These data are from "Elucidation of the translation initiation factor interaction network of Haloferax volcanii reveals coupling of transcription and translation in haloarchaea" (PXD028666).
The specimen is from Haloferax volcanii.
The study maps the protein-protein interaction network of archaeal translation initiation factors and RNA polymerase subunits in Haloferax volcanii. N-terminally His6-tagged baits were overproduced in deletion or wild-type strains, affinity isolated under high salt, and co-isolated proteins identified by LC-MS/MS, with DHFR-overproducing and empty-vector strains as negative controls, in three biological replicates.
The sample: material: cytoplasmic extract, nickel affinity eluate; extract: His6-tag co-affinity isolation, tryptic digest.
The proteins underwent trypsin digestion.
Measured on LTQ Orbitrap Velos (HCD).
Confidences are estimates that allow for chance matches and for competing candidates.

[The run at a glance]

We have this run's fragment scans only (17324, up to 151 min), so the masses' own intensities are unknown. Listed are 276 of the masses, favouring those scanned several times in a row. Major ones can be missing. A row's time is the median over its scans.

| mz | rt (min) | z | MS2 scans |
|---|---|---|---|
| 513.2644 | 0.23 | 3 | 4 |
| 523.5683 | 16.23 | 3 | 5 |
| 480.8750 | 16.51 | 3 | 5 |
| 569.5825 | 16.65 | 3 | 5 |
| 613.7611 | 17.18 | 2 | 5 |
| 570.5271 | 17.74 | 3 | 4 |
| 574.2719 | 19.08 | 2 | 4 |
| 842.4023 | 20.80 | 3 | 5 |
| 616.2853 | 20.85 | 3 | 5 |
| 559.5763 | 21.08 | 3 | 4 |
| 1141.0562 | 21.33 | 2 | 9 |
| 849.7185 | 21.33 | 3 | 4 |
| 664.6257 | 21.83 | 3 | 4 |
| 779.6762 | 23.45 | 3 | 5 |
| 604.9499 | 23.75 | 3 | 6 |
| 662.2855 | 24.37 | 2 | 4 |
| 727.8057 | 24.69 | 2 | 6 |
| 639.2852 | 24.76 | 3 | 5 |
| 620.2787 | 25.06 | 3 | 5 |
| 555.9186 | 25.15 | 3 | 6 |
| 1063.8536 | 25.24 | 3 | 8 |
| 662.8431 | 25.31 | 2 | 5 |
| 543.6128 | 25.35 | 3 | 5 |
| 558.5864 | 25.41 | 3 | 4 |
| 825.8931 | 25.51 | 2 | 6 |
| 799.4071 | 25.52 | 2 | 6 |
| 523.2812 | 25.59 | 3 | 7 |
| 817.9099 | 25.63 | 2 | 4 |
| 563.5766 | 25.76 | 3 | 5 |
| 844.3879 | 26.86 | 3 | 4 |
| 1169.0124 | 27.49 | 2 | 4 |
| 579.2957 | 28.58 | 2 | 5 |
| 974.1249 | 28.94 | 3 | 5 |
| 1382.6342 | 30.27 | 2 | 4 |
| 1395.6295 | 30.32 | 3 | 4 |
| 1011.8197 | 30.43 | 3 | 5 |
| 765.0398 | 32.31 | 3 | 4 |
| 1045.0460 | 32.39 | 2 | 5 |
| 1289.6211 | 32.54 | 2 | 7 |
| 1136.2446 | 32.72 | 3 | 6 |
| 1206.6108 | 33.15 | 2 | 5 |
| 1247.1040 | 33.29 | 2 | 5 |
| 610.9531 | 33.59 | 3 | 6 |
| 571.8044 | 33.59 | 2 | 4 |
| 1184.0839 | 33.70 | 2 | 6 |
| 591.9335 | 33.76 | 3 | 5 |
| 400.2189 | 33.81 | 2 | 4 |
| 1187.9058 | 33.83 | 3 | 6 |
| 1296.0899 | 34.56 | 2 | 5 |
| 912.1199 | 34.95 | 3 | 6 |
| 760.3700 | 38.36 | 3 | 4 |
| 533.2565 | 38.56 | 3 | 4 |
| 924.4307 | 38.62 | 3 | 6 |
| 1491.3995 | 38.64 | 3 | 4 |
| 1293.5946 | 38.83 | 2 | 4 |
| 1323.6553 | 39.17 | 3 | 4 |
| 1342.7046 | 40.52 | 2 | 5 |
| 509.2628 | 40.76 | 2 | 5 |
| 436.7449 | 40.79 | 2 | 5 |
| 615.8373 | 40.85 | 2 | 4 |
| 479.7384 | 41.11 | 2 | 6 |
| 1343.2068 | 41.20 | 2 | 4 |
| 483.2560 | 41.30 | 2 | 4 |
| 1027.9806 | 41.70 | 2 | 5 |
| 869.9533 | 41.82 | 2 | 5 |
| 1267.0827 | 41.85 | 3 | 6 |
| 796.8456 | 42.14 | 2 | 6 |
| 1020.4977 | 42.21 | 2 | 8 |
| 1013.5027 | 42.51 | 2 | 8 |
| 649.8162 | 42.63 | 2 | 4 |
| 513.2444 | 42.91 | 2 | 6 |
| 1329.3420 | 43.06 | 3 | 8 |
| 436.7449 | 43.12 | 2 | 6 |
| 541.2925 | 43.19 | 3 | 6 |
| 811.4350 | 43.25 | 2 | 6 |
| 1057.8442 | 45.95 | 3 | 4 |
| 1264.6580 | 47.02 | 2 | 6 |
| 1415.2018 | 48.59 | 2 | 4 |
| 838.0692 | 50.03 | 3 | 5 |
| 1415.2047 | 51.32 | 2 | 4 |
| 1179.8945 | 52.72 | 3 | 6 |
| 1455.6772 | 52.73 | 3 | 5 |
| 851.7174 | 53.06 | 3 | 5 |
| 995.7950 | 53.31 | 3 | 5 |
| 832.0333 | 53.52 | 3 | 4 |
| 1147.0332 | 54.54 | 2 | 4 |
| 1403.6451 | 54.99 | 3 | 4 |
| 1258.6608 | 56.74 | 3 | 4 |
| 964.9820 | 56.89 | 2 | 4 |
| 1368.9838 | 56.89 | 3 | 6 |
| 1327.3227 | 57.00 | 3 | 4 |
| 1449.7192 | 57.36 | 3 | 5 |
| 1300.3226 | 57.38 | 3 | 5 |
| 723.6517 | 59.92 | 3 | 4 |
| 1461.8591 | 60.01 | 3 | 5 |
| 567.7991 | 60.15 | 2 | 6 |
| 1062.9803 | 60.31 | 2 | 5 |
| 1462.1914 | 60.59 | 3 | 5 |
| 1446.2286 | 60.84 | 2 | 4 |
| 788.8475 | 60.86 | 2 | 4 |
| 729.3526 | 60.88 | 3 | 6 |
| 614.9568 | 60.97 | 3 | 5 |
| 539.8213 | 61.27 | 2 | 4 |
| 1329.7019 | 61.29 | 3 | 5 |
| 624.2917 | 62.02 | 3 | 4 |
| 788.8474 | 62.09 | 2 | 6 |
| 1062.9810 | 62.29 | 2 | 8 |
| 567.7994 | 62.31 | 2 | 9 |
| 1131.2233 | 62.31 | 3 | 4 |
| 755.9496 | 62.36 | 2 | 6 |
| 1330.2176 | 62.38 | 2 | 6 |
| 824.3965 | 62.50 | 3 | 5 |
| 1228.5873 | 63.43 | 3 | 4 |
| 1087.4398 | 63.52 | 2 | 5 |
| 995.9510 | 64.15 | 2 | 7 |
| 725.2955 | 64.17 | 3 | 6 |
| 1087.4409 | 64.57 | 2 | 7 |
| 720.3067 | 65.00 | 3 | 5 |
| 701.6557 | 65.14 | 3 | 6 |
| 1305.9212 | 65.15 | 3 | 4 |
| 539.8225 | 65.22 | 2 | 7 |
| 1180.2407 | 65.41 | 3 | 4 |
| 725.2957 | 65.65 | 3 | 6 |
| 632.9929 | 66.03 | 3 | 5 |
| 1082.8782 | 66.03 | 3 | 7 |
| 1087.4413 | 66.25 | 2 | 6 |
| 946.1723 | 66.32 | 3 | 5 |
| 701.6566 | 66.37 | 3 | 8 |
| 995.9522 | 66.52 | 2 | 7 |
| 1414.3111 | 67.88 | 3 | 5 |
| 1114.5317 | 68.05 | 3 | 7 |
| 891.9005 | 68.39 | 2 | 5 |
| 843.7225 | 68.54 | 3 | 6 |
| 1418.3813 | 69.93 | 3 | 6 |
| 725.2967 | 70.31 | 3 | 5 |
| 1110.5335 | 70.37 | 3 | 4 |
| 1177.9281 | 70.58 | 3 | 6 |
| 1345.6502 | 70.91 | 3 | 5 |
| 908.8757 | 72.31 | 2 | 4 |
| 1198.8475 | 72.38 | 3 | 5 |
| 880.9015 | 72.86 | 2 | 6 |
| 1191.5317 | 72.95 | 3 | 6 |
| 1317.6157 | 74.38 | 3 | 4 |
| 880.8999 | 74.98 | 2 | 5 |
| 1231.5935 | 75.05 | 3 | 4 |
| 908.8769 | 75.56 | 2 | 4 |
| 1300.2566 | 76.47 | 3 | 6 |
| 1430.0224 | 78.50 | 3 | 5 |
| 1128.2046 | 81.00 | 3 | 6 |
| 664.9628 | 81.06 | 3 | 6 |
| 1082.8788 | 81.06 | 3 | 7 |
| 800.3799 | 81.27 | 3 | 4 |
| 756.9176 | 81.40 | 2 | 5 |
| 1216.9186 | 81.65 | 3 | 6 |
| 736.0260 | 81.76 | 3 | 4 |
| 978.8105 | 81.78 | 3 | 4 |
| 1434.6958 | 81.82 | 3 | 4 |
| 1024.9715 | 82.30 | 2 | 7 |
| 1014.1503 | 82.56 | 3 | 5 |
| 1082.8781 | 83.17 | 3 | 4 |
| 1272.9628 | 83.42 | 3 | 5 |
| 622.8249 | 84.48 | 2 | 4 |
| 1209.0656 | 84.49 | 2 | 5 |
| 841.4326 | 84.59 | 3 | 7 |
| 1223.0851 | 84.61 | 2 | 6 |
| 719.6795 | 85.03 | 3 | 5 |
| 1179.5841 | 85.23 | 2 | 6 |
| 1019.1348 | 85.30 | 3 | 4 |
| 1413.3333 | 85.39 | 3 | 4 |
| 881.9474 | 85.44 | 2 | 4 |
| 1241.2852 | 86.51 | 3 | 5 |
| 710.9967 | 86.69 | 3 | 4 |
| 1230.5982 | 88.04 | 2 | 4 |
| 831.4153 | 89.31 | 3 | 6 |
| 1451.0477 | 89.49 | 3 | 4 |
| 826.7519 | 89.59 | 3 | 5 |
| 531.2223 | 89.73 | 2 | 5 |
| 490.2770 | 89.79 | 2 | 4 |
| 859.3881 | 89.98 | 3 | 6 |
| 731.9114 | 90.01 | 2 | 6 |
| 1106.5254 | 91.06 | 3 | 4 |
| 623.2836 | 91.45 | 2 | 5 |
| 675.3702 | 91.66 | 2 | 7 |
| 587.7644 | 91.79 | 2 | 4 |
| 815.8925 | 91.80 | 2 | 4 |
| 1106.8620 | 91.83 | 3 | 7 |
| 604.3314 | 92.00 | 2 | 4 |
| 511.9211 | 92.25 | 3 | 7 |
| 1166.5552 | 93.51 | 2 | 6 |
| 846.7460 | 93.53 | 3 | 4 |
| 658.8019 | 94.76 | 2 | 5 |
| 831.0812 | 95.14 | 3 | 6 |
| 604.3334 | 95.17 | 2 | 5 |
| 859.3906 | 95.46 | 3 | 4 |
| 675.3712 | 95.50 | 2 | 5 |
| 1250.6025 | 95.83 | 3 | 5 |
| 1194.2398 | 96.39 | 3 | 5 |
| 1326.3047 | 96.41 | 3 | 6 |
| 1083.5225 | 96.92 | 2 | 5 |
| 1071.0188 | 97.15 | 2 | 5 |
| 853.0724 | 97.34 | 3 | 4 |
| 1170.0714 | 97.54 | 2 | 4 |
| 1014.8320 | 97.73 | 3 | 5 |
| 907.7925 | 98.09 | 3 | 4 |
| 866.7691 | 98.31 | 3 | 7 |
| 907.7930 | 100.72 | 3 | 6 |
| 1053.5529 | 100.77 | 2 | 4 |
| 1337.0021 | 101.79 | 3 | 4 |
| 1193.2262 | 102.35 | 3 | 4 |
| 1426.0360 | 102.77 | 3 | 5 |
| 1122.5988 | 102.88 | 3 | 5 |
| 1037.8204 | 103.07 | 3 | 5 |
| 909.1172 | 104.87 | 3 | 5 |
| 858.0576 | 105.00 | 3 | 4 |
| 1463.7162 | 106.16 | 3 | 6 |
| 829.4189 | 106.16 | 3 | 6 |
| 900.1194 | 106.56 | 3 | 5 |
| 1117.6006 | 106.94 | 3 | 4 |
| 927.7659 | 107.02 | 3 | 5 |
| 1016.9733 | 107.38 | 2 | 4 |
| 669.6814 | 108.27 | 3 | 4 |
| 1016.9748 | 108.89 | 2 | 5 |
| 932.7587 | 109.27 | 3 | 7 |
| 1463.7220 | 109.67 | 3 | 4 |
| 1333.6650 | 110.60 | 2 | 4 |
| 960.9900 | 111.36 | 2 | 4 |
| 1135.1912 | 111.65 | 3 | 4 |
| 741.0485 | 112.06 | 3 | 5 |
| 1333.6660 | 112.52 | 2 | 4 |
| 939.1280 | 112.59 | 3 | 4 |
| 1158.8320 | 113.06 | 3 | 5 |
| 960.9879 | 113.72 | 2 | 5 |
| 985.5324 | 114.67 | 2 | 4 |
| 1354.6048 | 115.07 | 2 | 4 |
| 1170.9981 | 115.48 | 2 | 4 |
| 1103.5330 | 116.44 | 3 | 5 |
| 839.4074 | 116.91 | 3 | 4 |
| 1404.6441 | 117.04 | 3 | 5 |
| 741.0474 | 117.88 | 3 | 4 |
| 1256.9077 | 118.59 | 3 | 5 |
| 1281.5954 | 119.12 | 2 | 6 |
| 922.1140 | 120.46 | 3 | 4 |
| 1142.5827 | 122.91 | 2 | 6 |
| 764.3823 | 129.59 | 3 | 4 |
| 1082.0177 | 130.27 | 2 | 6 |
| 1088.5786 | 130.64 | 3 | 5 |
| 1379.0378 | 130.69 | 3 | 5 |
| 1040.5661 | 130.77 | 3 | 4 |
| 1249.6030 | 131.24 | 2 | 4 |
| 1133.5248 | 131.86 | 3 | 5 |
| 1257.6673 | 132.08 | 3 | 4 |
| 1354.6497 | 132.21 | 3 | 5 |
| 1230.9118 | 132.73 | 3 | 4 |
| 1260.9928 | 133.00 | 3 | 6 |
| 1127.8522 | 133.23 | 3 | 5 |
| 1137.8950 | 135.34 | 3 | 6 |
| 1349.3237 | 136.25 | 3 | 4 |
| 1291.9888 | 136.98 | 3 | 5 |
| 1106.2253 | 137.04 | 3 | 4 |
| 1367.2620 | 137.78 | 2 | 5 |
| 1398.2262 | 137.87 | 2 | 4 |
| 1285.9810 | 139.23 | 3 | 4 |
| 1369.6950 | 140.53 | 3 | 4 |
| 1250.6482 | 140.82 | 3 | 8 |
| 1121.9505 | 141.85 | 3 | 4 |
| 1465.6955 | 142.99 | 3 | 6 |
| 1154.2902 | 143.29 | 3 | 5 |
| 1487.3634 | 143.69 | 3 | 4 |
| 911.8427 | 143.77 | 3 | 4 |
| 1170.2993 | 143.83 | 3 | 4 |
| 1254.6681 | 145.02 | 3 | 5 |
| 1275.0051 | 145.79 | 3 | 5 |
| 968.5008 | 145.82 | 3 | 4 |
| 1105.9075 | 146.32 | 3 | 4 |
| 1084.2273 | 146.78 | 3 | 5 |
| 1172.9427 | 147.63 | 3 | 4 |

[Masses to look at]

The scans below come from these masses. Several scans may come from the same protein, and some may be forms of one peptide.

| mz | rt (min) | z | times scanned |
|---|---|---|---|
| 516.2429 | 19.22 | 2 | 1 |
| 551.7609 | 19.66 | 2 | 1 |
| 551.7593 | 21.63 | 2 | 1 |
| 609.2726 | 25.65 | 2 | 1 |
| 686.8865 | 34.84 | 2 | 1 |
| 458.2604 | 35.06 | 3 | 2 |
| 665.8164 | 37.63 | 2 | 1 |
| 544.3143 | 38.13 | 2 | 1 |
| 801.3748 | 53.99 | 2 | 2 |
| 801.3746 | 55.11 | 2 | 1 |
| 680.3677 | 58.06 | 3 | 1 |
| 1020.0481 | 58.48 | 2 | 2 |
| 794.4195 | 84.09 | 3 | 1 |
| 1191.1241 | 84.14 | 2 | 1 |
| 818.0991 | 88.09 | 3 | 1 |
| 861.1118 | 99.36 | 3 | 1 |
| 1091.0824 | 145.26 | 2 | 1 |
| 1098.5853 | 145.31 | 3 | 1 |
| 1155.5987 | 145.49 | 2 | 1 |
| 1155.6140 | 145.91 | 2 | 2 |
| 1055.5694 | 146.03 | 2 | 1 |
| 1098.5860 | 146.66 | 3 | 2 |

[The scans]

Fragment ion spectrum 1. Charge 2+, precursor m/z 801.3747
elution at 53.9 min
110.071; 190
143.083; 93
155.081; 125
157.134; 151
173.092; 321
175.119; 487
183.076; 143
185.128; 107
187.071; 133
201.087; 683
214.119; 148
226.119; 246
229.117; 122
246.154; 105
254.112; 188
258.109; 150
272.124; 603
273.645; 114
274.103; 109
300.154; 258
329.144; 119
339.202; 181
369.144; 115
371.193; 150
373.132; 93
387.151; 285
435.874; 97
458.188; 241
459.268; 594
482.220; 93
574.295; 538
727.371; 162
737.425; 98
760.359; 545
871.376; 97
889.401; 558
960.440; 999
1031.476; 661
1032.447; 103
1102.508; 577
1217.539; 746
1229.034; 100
Suggested sequence: EAAIDAAAEADDAAAAR
Match confidence: 99%
Ion assignments:
ion	m/z
internal AA	143.083
internal AI-28	157.134
a2	173.092
y1	175.119
b2-18	183.076
internal AI	185.128
internal DA	187.071
b2	201.087
internal AAA	214.119
internal ID	229.117
y2	246.154
b3-18	254.112
internal DAA	258.109
b3	272.124
internal AID	300.154
internal DAAA	329.144
internal AAID	371.193
internal ADDA	373.132
internal AEAD	387.151
y5	459.268
b5-18	482.220
y6	574.295
y8	760.359
y9	889.401
y10	960.440
y11	1031.476
y12	1102.508
y13	1217.539

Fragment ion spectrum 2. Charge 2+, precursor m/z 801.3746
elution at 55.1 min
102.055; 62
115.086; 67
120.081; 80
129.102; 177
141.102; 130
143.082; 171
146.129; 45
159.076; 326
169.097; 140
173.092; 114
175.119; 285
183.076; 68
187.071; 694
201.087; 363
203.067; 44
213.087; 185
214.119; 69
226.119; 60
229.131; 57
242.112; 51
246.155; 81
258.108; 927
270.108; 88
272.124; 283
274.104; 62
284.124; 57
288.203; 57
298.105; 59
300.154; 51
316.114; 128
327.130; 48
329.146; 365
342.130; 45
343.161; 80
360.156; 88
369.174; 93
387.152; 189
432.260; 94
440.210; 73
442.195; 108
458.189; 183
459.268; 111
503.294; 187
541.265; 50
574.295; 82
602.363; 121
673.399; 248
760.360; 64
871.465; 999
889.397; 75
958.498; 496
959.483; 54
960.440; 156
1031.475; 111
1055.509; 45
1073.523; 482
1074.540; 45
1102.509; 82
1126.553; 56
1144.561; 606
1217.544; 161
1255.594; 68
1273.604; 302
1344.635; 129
Same precursor as scan 1. The peaks in common include scan 1's y5, y6, y8, y9, y10, y11, y12 and y13.
Suggested sequence: EAAIDAAAEADDAAAAR
Match confidence: 99%
Ion assignments:
ion	m/z
a1	102.055
a2	173.092
y1	175.119
b2-18	183.076
b2	201.087
y2-17	229.131
y2	246.155
b3	272.124
y5	459.268
y6	574.295
y8	760.360
y9	889.397
y10	960.440
y11	1031.475
y12	1102.509
y13	1217.544

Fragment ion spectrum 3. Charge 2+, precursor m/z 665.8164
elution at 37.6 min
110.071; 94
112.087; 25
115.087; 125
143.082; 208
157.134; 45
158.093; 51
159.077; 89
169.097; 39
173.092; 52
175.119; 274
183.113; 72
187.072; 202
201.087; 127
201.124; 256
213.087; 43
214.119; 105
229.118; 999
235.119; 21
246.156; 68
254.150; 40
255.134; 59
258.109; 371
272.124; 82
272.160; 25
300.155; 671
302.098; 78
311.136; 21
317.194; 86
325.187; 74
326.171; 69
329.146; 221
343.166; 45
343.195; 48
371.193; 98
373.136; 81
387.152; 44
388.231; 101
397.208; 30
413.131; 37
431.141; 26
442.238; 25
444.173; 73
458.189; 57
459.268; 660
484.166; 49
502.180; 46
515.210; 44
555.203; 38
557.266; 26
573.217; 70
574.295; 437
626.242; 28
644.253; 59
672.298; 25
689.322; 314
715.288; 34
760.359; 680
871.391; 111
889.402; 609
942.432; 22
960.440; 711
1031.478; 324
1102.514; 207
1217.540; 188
Against scan 2, the neutral mass is about 271.12 Da lighter. Recurring here: scan 2's y5, y6, y8, y9, y10, y11, y12 and y13.
Suggested sequence: IDAAAEADDAAAAR
Match confidence: 99%
Ion assignments:
ion	m/z
imm. R-17	112.087
internal AA-28	115.087
internal AA	143.082
y1-17	158.093
internal DA-28	159.077
internal AE-28	173.092
y1	175.119
internal DA	187.072
internal AE	201.087
a2	201.124
internal AAA	214.119
b2	229.118
y2	246.156
internal DAA	258.109
internal AAE	272.124
a3	272.160
b3	300.155
internal ADD	302.098
y3	317.194
internal DAAA	329.146
a4	343.195
b4	371.193
internal ADDA	373.136
internal AEAD	387.152
y4	388.231
internal EADD	431.141
y5	459.268
y6-17	557.266
y6	574.295
y7-17	672.298
y7	689.322
y8	760.359
y9-18	871.391
y9	889.402
y10-18	942.432
y10	960.440
y11	1031.478
y12	1102.514
y13	1217.540

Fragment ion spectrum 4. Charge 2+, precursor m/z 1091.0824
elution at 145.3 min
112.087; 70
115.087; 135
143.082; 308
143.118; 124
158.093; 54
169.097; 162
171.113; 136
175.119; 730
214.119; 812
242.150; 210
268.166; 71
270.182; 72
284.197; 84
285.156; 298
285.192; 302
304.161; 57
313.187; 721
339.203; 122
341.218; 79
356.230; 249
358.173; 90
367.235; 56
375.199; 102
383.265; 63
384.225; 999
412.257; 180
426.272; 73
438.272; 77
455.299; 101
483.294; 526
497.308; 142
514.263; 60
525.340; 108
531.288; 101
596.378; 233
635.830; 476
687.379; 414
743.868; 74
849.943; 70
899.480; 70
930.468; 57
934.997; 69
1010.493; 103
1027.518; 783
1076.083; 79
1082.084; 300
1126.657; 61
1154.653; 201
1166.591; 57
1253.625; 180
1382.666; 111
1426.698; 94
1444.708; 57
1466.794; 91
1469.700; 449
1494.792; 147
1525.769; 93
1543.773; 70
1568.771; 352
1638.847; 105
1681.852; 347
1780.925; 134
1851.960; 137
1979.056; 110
Suggested sequence: AAAVAVLVSESRPGGEGVGVAER
Match confidence: 99%
Ion assignments:
ion	m/z
imm. R-17	112.087
a2	115.087
b2	143.082
internal AV-28	143.118
y1-17	158.093
internal AV	171.113
y1	175.119
b3	214.119
internal AAV	242.150
internal VAV	270.182
internal AVL	284.197
a4	285.192
y2	304.161
b4	313.187
internal AVAV	341.218
a5	356.230
y3-17	358.173
y3	375.199
internal VAVL	383.265
b5	384.225
a6	455.299
b6	483.294
y11(2+)	514.263
y5	531.288
b7	596.378
y13(2+)	635.830
y7	687.379
y15(2+)	743.868
y17(2+)	849.943
y18(2+)	899.480
y10	930.468
y19(2+)	934.997
y11-17	1010.493
y11	1027.518
prec-18(2+)	1082.084
a12	1126.657
b12	1154.653
y12-17	1166.591
y13-17	1253.625
y14-17	1382.666
a16	1466.794
y15-17	1469.700
b16	1494.792
y16-17	1568.771
y17-17	1681.852
y18-17	1780.925
y19-17	1851.960

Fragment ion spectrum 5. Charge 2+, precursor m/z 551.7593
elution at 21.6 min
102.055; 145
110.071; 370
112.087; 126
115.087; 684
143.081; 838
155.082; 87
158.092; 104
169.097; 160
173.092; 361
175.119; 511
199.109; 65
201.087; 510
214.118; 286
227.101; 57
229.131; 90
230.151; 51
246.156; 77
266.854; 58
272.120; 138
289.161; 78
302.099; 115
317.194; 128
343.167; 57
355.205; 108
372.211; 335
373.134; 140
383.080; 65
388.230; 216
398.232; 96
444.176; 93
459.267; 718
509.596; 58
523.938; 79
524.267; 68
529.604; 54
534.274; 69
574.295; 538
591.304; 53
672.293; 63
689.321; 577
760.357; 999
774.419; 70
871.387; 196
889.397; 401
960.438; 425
Compared with scan 3, this peptide measures about 228.11 Da lighter. Shared peaks include that scan's y3, y4, y5, y6, y7, y8, y9 and y10. Shifted by that mass: that scan's b4 to 143.081 (b2 here).
Suggested sequence: AAAEADDAAAAR
Match confidence: 99%
Ion assignments:
ion	m/z
imm. E	102.055
imm. R-17	112.087
a2	115.087
b2	143.081
y1-17	158.092
internal AE-28	173.092
y1	175.119
internal AE	201.087
b3	214.118
y2-17	229.131
y2	246.156
internal ADD	302.099
y3	317.194
internal ADDA	373.134
y4	388.230
y5	459.267
y6	574.295
y7-17	672.293
y7	689.321
y8	760.357
y9-18	871.387
y9	889.397
y10	960.438

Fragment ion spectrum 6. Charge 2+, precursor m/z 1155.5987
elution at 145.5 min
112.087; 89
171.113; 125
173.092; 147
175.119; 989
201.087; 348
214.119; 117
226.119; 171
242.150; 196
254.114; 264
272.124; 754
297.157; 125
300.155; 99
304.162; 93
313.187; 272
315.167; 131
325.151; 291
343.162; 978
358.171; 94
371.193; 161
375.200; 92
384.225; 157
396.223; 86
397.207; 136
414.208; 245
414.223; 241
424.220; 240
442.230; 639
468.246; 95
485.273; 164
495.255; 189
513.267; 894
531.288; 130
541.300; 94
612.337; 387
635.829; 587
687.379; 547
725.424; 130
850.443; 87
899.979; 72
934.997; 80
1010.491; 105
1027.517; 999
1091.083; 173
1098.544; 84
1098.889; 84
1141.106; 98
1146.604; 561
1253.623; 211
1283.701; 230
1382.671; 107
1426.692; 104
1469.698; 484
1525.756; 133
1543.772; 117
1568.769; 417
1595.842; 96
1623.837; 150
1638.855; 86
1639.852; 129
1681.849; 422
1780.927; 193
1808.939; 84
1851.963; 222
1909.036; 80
Compared with scan 4, the neutral mass is about 129.03 Da heavier. The peaks in common include that scan's y1, y2, y3, y5, y7, y11, y13(2+) and y19(2+). Moved by the same mass: scan 4's b4 to 442.230 (b5 here), b5 to 513.267 (b6 here), b6 to 612.337 (b7 here), b7 to 725.424 (b8 here), b12 to 1283.701 (b13 here).
Suggested sequence: EAAAVAVLVSESRPGGEGVGVAER
Match confidence: 90%
Ion assignments:
ion	m/z
imm. R-17	112.087
internal AV	171.113
a2	173.092
y1	175.119
b2	201.087
internal AAA	214.119
internal AAV	242.150
b3-18	254.114
b3	272.124
internal VAE	300.155
y2	304.162
internal AAAV	313.187
a4	315.167
b4-18	325.151
b4	343.162
y3-17	358.171
y3	375.200
b5-18	424.220
b5	442.230
a6	485.273
b6-18	495.255
b6	513.267
y5	531.288
b7	612.337
y13(2+)	635.829
y7	687.379
b8	725.424
y19(2+)	934.997
y11-17	1010.491
y11	1027.517
y23(2+)	1091.083
prec-18(2+)	1146.604
y13-17	1253.623
b13	1283.701
y14-17	1382.671
y15-17	1469.698
y16-17	1568.769
a17	1595.842
b17	1623.837
y17-17	1681.849
y18-17	1780.927
y19-17	1851.963

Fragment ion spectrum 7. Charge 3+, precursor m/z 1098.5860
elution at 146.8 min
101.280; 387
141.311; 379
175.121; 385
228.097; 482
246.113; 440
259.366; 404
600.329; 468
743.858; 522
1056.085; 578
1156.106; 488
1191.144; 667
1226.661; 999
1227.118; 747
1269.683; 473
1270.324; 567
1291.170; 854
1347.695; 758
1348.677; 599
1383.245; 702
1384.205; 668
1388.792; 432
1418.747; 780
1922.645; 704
Suggested sequence: SGTVLAALEAAEAAAVAVLVSESRPGGEGVGVAER
Match confidence: 90%
Ion assignments:
ion	m/z
y1	175.121
b3-18	228.097
b3	246.113
b7	600.329
y15(2+)	743.858
y25(2+)	1191.144
y26(2+)	1226.661
y27(2+)	1291.170
y28(2+)	1347.695
y29(2+)	1383.245
y30(2+)	1418.747

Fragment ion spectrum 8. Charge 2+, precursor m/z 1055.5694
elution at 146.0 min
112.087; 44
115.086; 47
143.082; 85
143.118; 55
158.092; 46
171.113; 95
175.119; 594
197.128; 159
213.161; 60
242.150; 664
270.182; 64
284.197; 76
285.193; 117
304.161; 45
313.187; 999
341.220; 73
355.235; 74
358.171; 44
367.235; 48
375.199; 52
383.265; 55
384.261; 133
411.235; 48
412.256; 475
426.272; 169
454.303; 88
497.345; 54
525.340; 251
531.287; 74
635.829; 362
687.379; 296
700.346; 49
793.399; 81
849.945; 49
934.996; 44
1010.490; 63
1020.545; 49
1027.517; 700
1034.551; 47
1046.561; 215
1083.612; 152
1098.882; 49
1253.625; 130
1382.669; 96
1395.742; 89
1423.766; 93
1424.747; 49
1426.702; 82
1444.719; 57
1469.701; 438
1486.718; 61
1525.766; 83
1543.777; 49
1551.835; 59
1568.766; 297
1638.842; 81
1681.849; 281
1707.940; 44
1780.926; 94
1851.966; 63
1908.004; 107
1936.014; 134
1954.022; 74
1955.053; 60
Against scan 4, this peptide measures about 71.03 Da lighter. Recurring here: scan 4's y2, y3, y5, y7, y11, y13(2+), y17(2+) and y19(2+). Moved by the same mass: that scan's b7 to 525.340 (b6 here), b12 to 1083.612 (b11 here), b16 to 1423.766 (b15 here).
Suggested sequence: AAVAVLVSESRPGGEGVGVAER
Match confidence: 99%
Ion assignments:
ion	m/z
imm. R-17	112.087
a2	115.086
b2	143.082
internal AV-28	143.118
y1-17	158.092
internal AV	171.113
y1	175.119
internal VL	213.161
b3	242.150
internal VAV	270.182
internal AVL	284.197
a4	285.193
y2	304.161
b4	313.187
internal AVAV	341.220
y3-17	358.171
y3	375.199
internal VAVL	383.265
a5	384.261
b5	412.256
a6	497.345
b6	525.340
y5	531.287
y13(2+)	635.829
y7	687.379
y14(2+)	700.346
y16(2+)	793.399
y17(2+)	849.945
y19(2+)	934.996
y11-17	1010.490
y11	1027.517
prec-18(2+)	1046.561
b11	1083.612
y13-17	1253.625
y14-17	1382.669
b15	1423.766
y15-17	1469.701
y15	1486.718
y16-17	1568.766
y17-17	1681.849
y18-17	1780.926
y19-17	1851.966
b21	1936.014

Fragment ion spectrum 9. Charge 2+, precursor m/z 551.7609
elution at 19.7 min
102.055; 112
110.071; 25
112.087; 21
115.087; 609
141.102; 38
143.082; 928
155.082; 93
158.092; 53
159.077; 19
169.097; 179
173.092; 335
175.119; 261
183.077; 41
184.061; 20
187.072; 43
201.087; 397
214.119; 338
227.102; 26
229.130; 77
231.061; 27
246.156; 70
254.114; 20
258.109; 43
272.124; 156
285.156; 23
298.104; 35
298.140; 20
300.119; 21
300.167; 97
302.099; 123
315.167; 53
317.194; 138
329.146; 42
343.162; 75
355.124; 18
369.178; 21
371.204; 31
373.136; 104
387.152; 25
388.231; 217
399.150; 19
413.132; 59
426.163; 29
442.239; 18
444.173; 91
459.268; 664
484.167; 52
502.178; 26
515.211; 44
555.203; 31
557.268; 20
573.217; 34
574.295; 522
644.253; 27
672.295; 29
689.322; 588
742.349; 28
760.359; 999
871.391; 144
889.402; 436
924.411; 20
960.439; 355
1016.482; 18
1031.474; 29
Same precursor as scan 5, but 2 min earlier. Shared peaks include that scan's y3, y4, y5, y6, y7, y8, y9 and y10.
Suggested sequence: AAAEADDAAAAR
Match confidence: 99%
Ion assignments:
ion	m/z
imm. E	102.055
imm. R-17	112.087
a2	115.087
b2	143.082
y1-17	158.092
internal AD-28	159.077
internal AE-28	173.092
y1	175.119
internal AE-18	183.077
internal AD	187.072
internal AE	201.087
b3	214.119
y2-17	229.130
internal DD	231.061
y2	246.156
internal AAE-18	254.114
internal DAA	258.109
internal AAE	272.124
internal AAAA	285.156
y3-17	300.167
internal ADD	302.099
a4	315.167
y3	317.194
internal DAAA	329.146
b4	343.162
y4-17	371.204
internal ADDA	373.136
internal AEAD	387.152
y4	388.231
y5-17	442.239
y5	459.268
y6-17	557.268
y6	574.295
b7	644.253
y7-17	672.295
y7	689.322
y8-18	742.349
y8	760.359
y9-18	871.391
y9	889.402
y10	960.439
y11	1031.474

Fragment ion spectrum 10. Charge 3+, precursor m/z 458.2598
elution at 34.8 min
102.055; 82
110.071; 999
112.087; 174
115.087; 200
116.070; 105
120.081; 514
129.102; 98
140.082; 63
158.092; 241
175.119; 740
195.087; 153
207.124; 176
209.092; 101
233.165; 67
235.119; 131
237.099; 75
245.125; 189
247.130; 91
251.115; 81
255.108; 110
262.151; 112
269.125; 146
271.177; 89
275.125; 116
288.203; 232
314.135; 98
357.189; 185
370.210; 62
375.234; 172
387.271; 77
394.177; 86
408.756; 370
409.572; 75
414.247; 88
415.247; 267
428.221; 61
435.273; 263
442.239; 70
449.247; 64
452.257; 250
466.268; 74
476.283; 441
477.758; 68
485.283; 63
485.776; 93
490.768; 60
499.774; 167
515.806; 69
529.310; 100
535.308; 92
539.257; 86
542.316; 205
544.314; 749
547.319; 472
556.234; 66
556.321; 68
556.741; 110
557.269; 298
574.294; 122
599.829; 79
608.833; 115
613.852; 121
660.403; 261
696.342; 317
Suggested sequence: ERGVDRLATLSR
Match confidence: 99%
Ion assignments:
ion	m/z
a1	102.055
imm. R-17	112.087
y1-17	158.092
y1	175.119
y2-17	245.125
y2	262.151
b2-17	269.125
b6(2+)	357.189
y3	375.234
y7(2+)	408.756
a4	414.247
y11(3+)	415.247
b4	442.239
b8(2+)	449.247
prec-18(3+)	452.257
y8(2+)	466.268
y4	476.283
b9-18(2+)	490.768
b9(2+)	499.774
y9(2+)	515.806
y5-18	529.310
y10-18(2+)	535.308
b5-18	539.257
y10(2+)	544.314
y5	547.319
b10(2+)	556.321
b5	557.269
b11(2+)	599.829
y11-17(2+)	613.852
y6	660.403
b6-17	696.342

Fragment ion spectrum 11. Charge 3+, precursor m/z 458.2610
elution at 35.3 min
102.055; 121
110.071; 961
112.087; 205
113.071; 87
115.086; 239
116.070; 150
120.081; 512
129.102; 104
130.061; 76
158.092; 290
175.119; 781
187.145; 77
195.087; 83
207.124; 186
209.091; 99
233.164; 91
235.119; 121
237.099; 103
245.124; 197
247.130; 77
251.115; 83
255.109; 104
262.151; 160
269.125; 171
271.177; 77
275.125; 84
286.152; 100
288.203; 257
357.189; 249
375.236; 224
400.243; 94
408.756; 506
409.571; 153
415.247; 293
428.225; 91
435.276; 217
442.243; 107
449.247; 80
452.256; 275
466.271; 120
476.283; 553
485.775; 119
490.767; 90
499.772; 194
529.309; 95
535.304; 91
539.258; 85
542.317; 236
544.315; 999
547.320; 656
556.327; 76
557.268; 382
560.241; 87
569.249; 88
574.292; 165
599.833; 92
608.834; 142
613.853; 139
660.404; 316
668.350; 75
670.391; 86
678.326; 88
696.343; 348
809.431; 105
Same precursor as scan 10 and at about the same time. The peaks in common include that scan's y3, y4, y5, y6, y7(2+), y8(2+), y10(2+) and y11(3+).
Suggested sequence: ERGVDRLATLSR
Match confidence: 99%
Ion assignments:
ion	m/z
a1	102.055
imm. R-17	112.087
y1-17	158.092
y1	175.119
y2-17	245.124
y2	262.151
b2-17	269.125
b2	286.152
b6(2+)	357.189
y3	375.236
y7-17(2+)	400.243
y7(2+)	408.756
y11(3+)	415.247
internal RGVD	428.225
b4	442.243
b8(2+)	449.247
prec-18(3+)	452.256
y8(2+)	466.271
y4	476.283
b9-18(2+)	490.767
b9(2+)	499.772
y5-18	529.309
b5-18	539.258
y10(2+)	544.315
y5	547.320
b5	557.268
b11(2+)	599.833
y11-17(2+)	613.853
y6	660.404
b6-17	696.343
b7-17	809.431

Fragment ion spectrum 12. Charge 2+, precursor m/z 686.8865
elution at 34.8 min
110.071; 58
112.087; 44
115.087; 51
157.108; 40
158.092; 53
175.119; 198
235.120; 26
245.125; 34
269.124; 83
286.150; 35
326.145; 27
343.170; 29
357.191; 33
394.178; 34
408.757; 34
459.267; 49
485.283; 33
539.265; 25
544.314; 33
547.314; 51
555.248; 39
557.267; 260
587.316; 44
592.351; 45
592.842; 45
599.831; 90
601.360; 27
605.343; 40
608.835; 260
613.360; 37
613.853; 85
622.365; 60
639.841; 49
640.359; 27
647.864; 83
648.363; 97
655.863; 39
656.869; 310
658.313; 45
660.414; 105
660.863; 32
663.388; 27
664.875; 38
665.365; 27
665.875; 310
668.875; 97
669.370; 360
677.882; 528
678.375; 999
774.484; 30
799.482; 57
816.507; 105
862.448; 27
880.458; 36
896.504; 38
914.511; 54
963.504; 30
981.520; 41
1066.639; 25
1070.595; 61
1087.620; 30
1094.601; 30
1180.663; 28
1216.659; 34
Same neutral mass as scan 10, in a different charge state and at about the same time. The peaks in common include that scan's b5, b6(2+), b11(2+), y1, y5, y6, y7(2+) and y10(2+).
Suggested sequence: ERGVDRLATLSR
Match confidence: 99%
Ion assignments:
ion	m/z
imm. R-17	112.087
y1-18	157.108
y1-17	158.092
y1	175.119
y2-17	245.125
b2-17	269.124
b2	286.150
b3-17	326.145
b3	343.170
b6(2+)	357.191
y7(2+)	408.757
b5-18	539.265
y10(2+)	544.314
y5	547.314
b5	557.267
b11(2+)	599.831
y11-18(2+)	613.360
y11-17(2+)	613.853
y11(2+)	622.365
y6	660.414
prec-18(2+)	677.882
prec-17(2+)	678.375
y7-17	799.482
y7	816.507
b8-17	880.458
y8-17	914.511
b9-17	981.520
y10-17	1070.595
y10	1087.620
b10-17	1094.601

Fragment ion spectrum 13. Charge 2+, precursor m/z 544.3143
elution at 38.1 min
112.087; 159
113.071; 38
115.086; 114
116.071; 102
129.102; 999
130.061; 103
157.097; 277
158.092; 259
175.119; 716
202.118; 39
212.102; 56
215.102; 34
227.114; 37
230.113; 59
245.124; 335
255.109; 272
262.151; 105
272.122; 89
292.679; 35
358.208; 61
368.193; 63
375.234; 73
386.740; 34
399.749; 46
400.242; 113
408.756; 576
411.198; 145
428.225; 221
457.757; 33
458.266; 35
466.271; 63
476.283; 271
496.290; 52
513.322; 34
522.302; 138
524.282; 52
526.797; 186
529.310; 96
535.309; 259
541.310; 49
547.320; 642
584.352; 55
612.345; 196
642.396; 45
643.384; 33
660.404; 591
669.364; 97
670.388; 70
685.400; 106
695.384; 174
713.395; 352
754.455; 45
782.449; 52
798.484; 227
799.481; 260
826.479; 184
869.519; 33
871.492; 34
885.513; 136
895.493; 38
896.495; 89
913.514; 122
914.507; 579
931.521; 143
Relative to scan 10, the neutral mass is about 285.14 Da lighter. Recurring here: that scan's y1, y2, y3, y4, y5, y6, y7(2+) and y8(2+). Shifted by that mass: scan 10's b4 to 157.097 (b2 here), b5 to 272.122 (b3 here).
Suggested sequence: GVDRLATLSR
Match confidence: 99%
Ion assignments:
ion	m/z
imm. R-17	112.087
a2	129.102
b2	157.097
y1-17	158.092
y1	175.119
internal VD	215.102
y2-17	245.124
y2	262.151
b3	272.122
y3-17	358.208
y3	375.234
y7-18(2+)	399.749
y7-17(2+)	400.242
y7(2+)	408.756
b4-17	411.198
b4	428.225
y8-17(2+)	457.757
y8(2+)	466.271
y4	476.283
b5-17	524.282
y5-18	529.310
prec-18(2+)	535.309
b5	541.310
y5	547.320
a6	584.352
b6	612.345
y6-18	642.396
y6-17	643.384
y6	660.404
a7	685.400
b7-18	695.384
b7	713.395
a8	798.484
y7-17	799.481
b8	826.479
a9	885.513
b9-18	895.493
b9	913.514
y8-17	914.507

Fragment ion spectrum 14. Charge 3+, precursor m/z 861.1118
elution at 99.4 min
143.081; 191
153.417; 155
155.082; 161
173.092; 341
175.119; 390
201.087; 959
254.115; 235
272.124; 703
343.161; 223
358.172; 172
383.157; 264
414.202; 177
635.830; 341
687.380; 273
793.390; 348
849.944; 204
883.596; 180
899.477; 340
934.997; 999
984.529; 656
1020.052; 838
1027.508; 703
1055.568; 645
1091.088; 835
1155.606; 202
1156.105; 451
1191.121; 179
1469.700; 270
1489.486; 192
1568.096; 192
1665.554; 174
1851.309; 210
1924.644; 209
Relative to scan 6, this peptide measures about 271.13 Da heavier. Shared peaks include that scan's b2, b3, y1, y7, y11, y13(2+), y19(2+) and y23(2+).
Suggested sequence: EAAEAAAVAVLVSESRPGGEGVGVAER
Match confidence: 99%
Ion assignments:
ion	m/z
internal AA	143.081
internal PG	155.082
a2	173.092
y1	175.119
b2	201.087
b3-18	254.115
b3	272.124
internal AAEA	343.161
y3-17	358.172
b4-18	383.157
y13(2+)	635.830
y7	687.380
y17(2+)	849.944
y18(2+)	899.477
y19(2+)	934.997
y20(2+)	984.529
y21(2+)	1020.052
y11	1027.508
y22(2+)	1055.568
y23(2+)	1091.088
y24(2+)	1155.606
y24(2+) 13C	1156.105
y25(2+)	1191.121
y15-17	1469.700

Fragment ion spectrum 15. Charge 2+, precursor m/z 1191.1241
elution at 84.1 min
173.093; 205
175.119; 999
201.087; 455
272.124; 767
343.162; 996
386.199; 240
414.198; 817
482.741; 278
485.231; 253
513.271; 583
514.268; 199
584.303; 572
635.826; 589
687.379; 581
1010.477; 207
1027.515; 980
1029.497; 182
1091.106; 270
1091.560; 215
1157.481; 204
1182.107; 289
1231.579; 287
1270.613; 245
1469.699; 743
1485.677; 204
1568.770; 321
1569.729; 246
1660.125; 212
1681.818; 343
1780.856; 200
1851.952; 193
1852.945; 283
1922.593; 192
Relative to scan 6, this peptide measures about 71.05 Da heavier. The peaks in common include scan 6's y1, y7, y11 and y13(2+). Moved by the same mass: scan 6's b5 to 513.271 (b6 here).
Suggested sequence: AEAAAVAVLVSESRPGGEGVGVAER
Match confidence: 90%
Ion assignments:
ion	m/z
a2	173.093
y1	175.119
b2	201.087
b3	272.124
b4	343.162
b5	414.198
b6	513.271
b7	584.303
y13(2+)	635.826
y7	687.379
y11	1027.515
y15-17	1469.699
y16-17	1568.770
y19-17	1851.952
y19-17 13C	1852.945

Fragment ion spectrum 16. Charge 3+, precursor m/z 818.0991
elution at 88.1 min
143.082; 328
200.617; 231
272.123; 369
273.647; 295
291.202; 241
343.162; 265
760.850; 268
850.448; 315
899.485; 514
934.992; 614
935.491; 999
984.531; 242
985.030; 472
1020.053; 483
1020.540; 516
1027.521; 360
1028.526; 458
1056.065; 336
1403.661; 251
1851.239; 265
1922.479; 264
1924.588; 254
Compared with scan 15, this peptide measures about 71.04 Da heavier. Recurring here: that scan's y11. Shifted by that mass: scan 15's b2 to 272.123 (b3 here), b3 to 343.162 (b4 here).
Suggested sequence: AAEAAAVAVLVSESRPGGEGVGVAER
Match confidence: 90%
Ion assignments:
ion	m/z
b2	143.082
b3	272.123
b4	343.162
y18(2+)	899.485
y19(2+)	934.992
y19(2+) 13C	935.491
y20(2+)	984.531
y20(2+) 13C	985.030
y21(2+)	1020.053
y11	1027.521
y11 13C	1028.526

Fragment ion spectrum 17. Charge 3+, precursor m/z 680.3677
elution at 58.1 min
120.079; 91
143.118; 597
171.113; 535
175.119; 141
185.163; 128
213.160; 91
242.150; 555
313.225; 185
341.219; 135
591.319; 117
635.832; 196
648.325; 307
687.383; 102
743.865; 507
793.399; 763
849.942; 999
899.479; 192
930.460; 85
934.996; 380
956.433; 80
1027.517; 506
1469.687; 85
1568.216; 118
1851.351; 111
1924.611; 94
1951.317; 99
Compared with scan 8, the neutral mass is about 71.04 Da lighter. Recurring here: that scan's y1, y7, y11, y13(2+), y16(2+), y17(2+) and y19(2+). Shifted by that mass: scan 8's b3 to 171.113 (b2 here), b4 to 242.150 (b3 here), b5 to 341.219 (b4 here).
Suggested sequence: AVAVLVSESRPGGEGVGVAER
Match confidence: 99%
Ion assignments:
ion	m/z
a2	143.118
b2	171.113
y1	175.119
internal VL-28	185.163
internal VL	213.160
b3	242.150
a4	313.225
b4	341.219
y13(2+)	635.832
y7	687.383
y15(2+)	743.865
y16(2+)	793.399
y17(2+)	849.942
y18(2+)	899.479
y10	930.460
y19(2+)	934.996
y11	1027.517
y15-17	1469.687

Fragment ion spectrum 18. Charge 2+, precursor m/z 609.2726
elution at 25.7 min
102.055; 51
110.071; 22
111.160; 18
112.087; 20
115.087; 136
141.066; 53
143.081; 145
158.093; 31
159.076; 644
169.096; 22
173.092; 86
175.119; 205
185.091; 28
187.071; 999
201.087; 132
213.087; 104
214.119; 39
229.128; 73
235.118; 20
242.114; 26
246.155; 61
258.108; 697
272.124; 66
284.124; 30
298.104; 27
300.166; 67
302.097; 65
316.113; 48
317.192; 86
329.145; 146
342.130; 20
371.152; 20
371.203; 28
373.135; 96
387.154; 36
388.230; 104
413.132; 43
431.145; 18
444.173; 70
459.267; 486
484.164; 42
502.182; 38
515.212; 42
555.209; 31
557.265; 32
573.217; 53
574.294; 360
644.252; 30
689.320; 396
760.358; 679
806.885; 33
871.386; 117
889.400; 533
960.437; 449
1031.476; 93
Against scan 3, the neutral mass is about 113.09 Da lighter. Shared peaks include that scan's y4, y5, y6, y7, y8, y9, y10 and y11. Moved by the same mass: scan 3's b3 to 187.071 (b2 here), b4 to 258.108 (b3 here).
Suggested sequence: DAAAEADDAAAAR
Match confidence: 99%
Ion assignments:
ion	m/z
imm. E	102.055
imm. R-17	112.087
internal AA-28	115.087
internal AA	143.081
y1-17	158.093
a2	159.076
internal AE-28	173.092
y1	175.119
b2	187.071
internal AE	201.087
internal AAA	214.119
y2-17	229.128
y2	246.155
b3	258.108
internal AAE	272.124
internal EAD-18	298.104
y3-17	300.166
internal ADD	302.097
internal EAD	316.113
y3	317.192
b4	329.145
y4-17	371.203
internal ADDA	373.135
internal AEAD	387.154
y4	388.230
y5	459.267
y6-17	557.265
y6	574.294
b7	644.252
y7	689.320
y8	760.358
y9-18	871.386
y9	889.400
y10	960.437
y11	1031.476

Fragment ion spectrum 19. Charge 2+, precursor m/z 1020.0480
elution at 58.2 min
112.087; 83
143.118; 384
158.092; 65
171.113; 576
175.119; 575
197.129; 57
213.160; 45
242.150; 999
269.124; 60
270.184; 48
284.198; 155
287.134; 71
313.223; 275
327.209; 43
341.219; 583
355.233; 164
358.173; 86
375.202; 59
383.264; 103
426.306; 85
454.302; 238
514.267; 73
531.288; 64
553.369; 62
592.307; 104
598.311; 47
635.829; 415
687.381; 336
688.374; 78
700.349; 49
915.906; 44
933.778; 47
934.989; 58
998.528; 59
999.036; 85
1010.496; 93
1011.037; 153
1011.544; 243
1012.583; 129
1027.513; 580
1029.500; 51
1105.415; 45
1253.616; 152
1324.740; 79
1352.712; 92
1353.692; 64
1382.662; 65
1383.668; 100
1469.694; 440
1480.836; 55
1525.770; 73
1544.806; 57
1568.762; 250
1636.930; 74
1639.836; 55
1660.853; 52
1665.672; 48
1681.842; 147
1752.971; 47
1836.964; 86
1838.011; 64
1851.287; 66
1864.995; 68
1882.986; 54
The same neutral mass as scan 17, at another charge and at about the same time. The peaks in common include scan 17's b2, b3, b4, y1, y7, y11, y13(2+) and y19(2+).
Suggested sequence: AVAVLVSESRPGGEGVGVAER
Match confidence: 99%
Ion assignments:
ion	m/z
imm. R-17	112.087
a2	143.118
y1-17	158.092
b2	171.113
y1	175.119
internal VL	213.160
b3	242.150
internal AVL	284.198
y2-17	287.134
a4	313.223
b4	341.219
y3-17	358.173
y3	375.202
internal VAVL	383.264
a5	426.306
b5	454.302
y11(2+)	514.267
y5	531.288
b6	553.369
y12(2+)	592.307
y13(2+)	635.829
y7	687.381
y14(2+)	700.349
y19(2+)	934.989
y11-17	1010.496
prec-18(2+)	1011.037
prec-17(2+)	1011.544
b10	1012.583
y11	1027.513
y13-17	1253.616
b14	1352.712
y14-17	1382.662
y14-17 13C	1383.668
y15-17	1469.694
y16-17	1568.762
y17-17	1681.842
b20	1864.995

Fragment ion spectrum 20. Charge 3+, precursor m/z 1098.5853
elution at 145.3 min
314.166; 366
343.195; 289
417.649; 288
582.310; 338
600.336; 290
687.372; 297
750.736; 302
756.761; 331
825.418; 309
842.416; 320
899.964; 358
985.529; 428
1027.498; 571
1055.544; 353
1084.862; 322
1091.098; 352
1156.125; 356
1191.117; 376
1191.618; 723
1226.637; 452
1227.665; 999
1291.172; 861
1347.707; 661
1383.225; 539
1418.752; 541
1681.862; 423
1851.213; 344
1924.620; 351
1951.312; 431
Same precursor as scan 7, but 2 min earlier. Shared peaks include that scan's b7, y26(2+), y27(2+), y28(2+), y29(2+) and y30(2+).
Suggested sequence: SGTVLAALEAAEAAAVAVLVSESRPGGEGVGVAER
Match confidence: 90%
Ion assignments:
ion	m/z
b7	600.336
y7	687.372
y11	1027.498
y23(2+)	1091.098
y25(2+)	1191.117
y25(2+) 13C	1191.618
y26(2+)	1226.637
y27(2+)	1291.172
y28(2+)	1347.707
y29(2+)	1383.225
y30(2+)	1418.752
y17-17	1681.862

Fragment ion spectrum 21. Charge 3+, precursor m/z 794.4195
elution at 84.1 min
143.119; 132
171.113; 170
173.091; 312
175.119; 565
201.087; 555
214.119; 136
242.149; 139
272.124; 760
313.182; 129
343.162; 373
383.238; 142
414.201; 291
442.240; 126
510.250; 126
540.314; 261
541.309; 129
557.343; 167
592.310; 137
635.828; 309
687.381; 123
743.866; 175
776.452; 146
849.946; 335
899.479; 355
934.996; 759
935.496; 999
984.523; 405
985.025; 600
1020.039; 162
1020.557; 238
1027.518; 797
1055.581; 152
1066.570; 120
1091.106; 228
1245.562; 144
Same neutral mass as scan 15, in a different charge state and at about the same time. Recurring here: that scan's b2, b3, b4, b5, y1, y7, y11 and y13(2+).
Suggested sequence: AEAAAVAVLVSESRPGGEGVGVAER
Match confidence: 99%
Ion assignments:
ion	m/z
internal AV-28	143.119
internal AV	171.113
a2	173.091
y1	175.119
b2	201.087
internal AAA	214.119
internal AAV	242.149
b3	272.124
b4	343.162
b5	414.201
y12(2+)	592.310
y13(2+)	635.828
y7	687.381
y15(2+)	743.866
y17(2+)	849.946
y18(2+)	899.479
y19(2+)	934.996
y19(2+) 13C	935.496
y20(2+)	984.523
y20(2+) 13C	985.025
y21(2+)	1020.039
y11	1027.518
y22(2+)	1055.581
y23(2+)	1091.106

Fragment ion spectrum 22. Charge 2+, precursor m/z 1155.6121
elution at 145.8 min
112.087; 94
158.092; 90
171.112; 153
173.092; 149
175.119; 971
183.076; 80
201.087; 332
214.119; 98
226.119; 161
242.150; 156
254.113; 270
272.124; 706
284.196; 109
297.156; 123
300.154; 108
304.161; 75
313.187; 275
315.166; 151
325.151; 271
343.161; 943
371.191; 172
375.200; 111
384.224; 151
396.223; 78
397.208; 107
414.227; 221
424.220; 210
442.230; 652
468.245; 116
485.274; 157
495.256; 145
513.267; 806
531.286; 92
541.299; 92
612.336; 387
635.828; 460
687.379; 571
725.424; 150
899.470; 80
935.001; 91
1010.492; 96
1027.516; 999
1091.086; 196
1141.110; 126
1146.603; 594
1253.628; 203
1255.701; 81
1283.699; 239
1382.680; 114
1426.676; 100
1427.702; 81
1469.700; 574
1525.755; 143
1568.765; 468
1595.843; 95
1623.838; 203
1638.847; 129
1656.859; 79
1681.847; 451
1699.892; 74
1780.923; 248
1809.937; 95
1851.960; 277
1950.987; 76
Same precursor as scan 6 and at about the same time. Recurring here: that scan's y2, y3, y5, y7, y11, y13(2+), y19(2+) and y23(2+).
Suggested sequence: EAAAVAVLVSESRPGGEGVGVAER
Match confidence: 90%
Ion assignments:
ion	m/z
imm. R-17	112.087
y1-17	158.092
internal AV	171.112
a2	173.092
y1	175.119
b2-18	183.076
b2	201.087
internal AAA	214.119
internal AAV	242.150
b3-18	254.113
b3	272.124
internal AVL	284.196
internal VAE	300.154
y2	304.161
internal AAAV	313.187
a4	315.166
b4-18	325.151
b4	343.161
y3	375.200
b5-18	424.220
b5	442.230
a6	485.274
b6-18	495.256
b6	513.267
y5	531.286
b7	612.336
y13(2+)	635.828
y7	687.379
b8	725.424
y18(2+)	899.470
y19(2+)	935.001
y11-17	1010.492
y11	1027.516
y23(2+)	1091.086
prec-18(2+)	1146.603
y13-17	1253.628
a13	1255.701
b13	1283.699
y15-17	1469.700
y16-17	1568.765
a17	1595.843
b17	1623.838
y17-17	1681.847
y18-17	1780.923
y19-17	1851.960

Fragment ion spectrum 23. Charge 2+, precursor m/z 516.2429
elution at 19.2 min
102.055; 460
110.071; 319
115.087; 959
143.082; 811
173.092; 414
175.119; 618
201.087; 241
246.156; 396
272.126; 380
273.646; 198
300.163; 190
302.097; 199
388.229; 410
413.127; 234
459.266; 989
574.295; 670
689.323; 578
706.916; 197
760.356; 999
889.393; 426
Relative to scan 5, this peptide measures about 71.03 Da lighter. Shared peaks include scan 5's y1, y2, y4, y5, y6, y7, y8 and y9.
Suggested sequence: AAEADDAAAAR
Match confidence: 99%
Ion assignments:
ion	m/z
imm. E	102.055
a2	115.087
b2	143.082
internal AE-28	173.092
y1	175.119
internal AE	201.087
y2	246.156
b3	272.126
y3-17	300.163
internal ADD	302.097
y4	388.229
y5	459.266
y6	574.295
y7	689.323
y8	760.356
y9	889.393

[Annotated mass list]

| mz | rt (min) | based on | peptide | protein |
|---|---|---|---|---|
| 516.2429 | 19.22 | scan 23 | AAEADDAAAAR | NUDIX domain-containing protein (A0A8T5C3S2) |
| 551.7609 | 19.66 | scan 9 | AAAEADDAAAAR | NUDIX domain-containing protein (A0A8T5C3S2) |
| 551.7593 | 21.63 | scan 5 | AAAEADDAAAAR | NUDIX domain-containing protein (A0A8T5C3S2) |
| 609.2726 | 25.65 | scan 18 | DAAAEADDAAAAR | NUDIX domain-containing protein (A0A8T5C3S2) |
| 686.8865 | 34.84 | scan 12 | ERGVDRLATLSR | NUDIX domain-containing protein (A0A8T5C3S2) |
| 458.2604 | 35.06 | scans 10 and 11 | ERGVDRLATLSR | NUDIX domain-containing protein (A0A8T5C3S2) |
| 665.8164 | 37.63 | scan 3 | IDAAAEADDAAAAR | NUDIX domain-containing protein (A0A8T5C3S2) |
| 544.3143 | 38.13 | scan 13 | GVDRLATLSR | NUDIX domain-containing protein (A0A8T5C3S2) |
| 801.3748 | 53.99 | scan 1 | EAAIDAAAEADDAAAAR | NUDIX domain-containing protein (A0A8T5C3S2) |
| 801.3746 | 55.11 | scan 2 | EAAIDAAAEADDAAAAR | NUDIX domain-containing protein (A0A8T5C3S2) |
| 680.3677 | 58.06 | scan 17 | AVAVLVSESRPGGEGVGVAER | NUDIX domain-containing protein (A0A8T5C3S2) |
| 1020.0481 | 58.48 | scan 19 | AVAVLVSESRPGGEGVGVAER | NUDIX domain-containing protein (A0A8T5C3S2) |
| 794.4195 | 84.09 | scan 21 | AEAAAVAVLVSESRPGGEGVGVAER | NUDIX domain-containing protein (A0A8T5C3S2) |
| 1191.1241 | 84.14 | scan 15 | AEAAAVAVLVSESRPGGEGVGVAER | NUDIX domain-containing protein (A0A8T5C3S2) |
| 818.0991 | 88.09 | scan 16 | AAEAAAVAVLVSESRPGGEGVGVAER | NUDIX domain-containing protein (A0A8T5C3S2) |
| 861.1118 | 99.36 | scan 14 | EAAEAAAVAVLVSESRPGGEGVGVAER | NUDIX domain-containing protein (A0A8T5C3S2) |
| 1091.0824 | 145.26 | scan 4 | AAAVAVLVSESRPGGEGVGVAER | NUDIX domain-containing protein (A0A8T5C3S2) |
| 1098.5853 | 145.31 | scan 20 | SGTVLAALEAAEAAAVAVLVSESRPGGEGVGVAER | NUDIX domain-containing protein (A0A8T5C3S2) |
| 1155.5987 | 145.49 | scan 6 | EAAAVAVLVSESRPGGEGVGVAER | NUDIX domain-containing protein (A0A8T5C3S2) |
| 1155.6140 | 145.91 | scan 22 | EAAAVAVLVSESRPGGEGVGVAER | NUDIX domain-containing protein (A0A8T5C3S2) |
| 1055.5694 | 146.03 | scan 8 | AAVAVLVSESRPGGEGVGVAER | NUDIX domain-containing protein (A0A8T5C3S2) |
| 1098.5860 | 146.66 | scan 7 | SGTVLAALEAAEAAAVAVLVSESRPGGEGVGVAER | NUDIX domain-containing protein (A0A8T5C3S2) |

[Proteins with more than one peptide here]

- Scans 1, 2, 3, 4, 5, 6, 7, 8, 9, 10, 11, 12, 13, 14, 15, 16, 17, 18, 19, 20, 21, 22 and 23: 15 peptides of NUDIX domain-containing protein (JK351_12485, A0A8T5C3S2). These scans cover residues 208-224 and 231-277 of its 413 residues.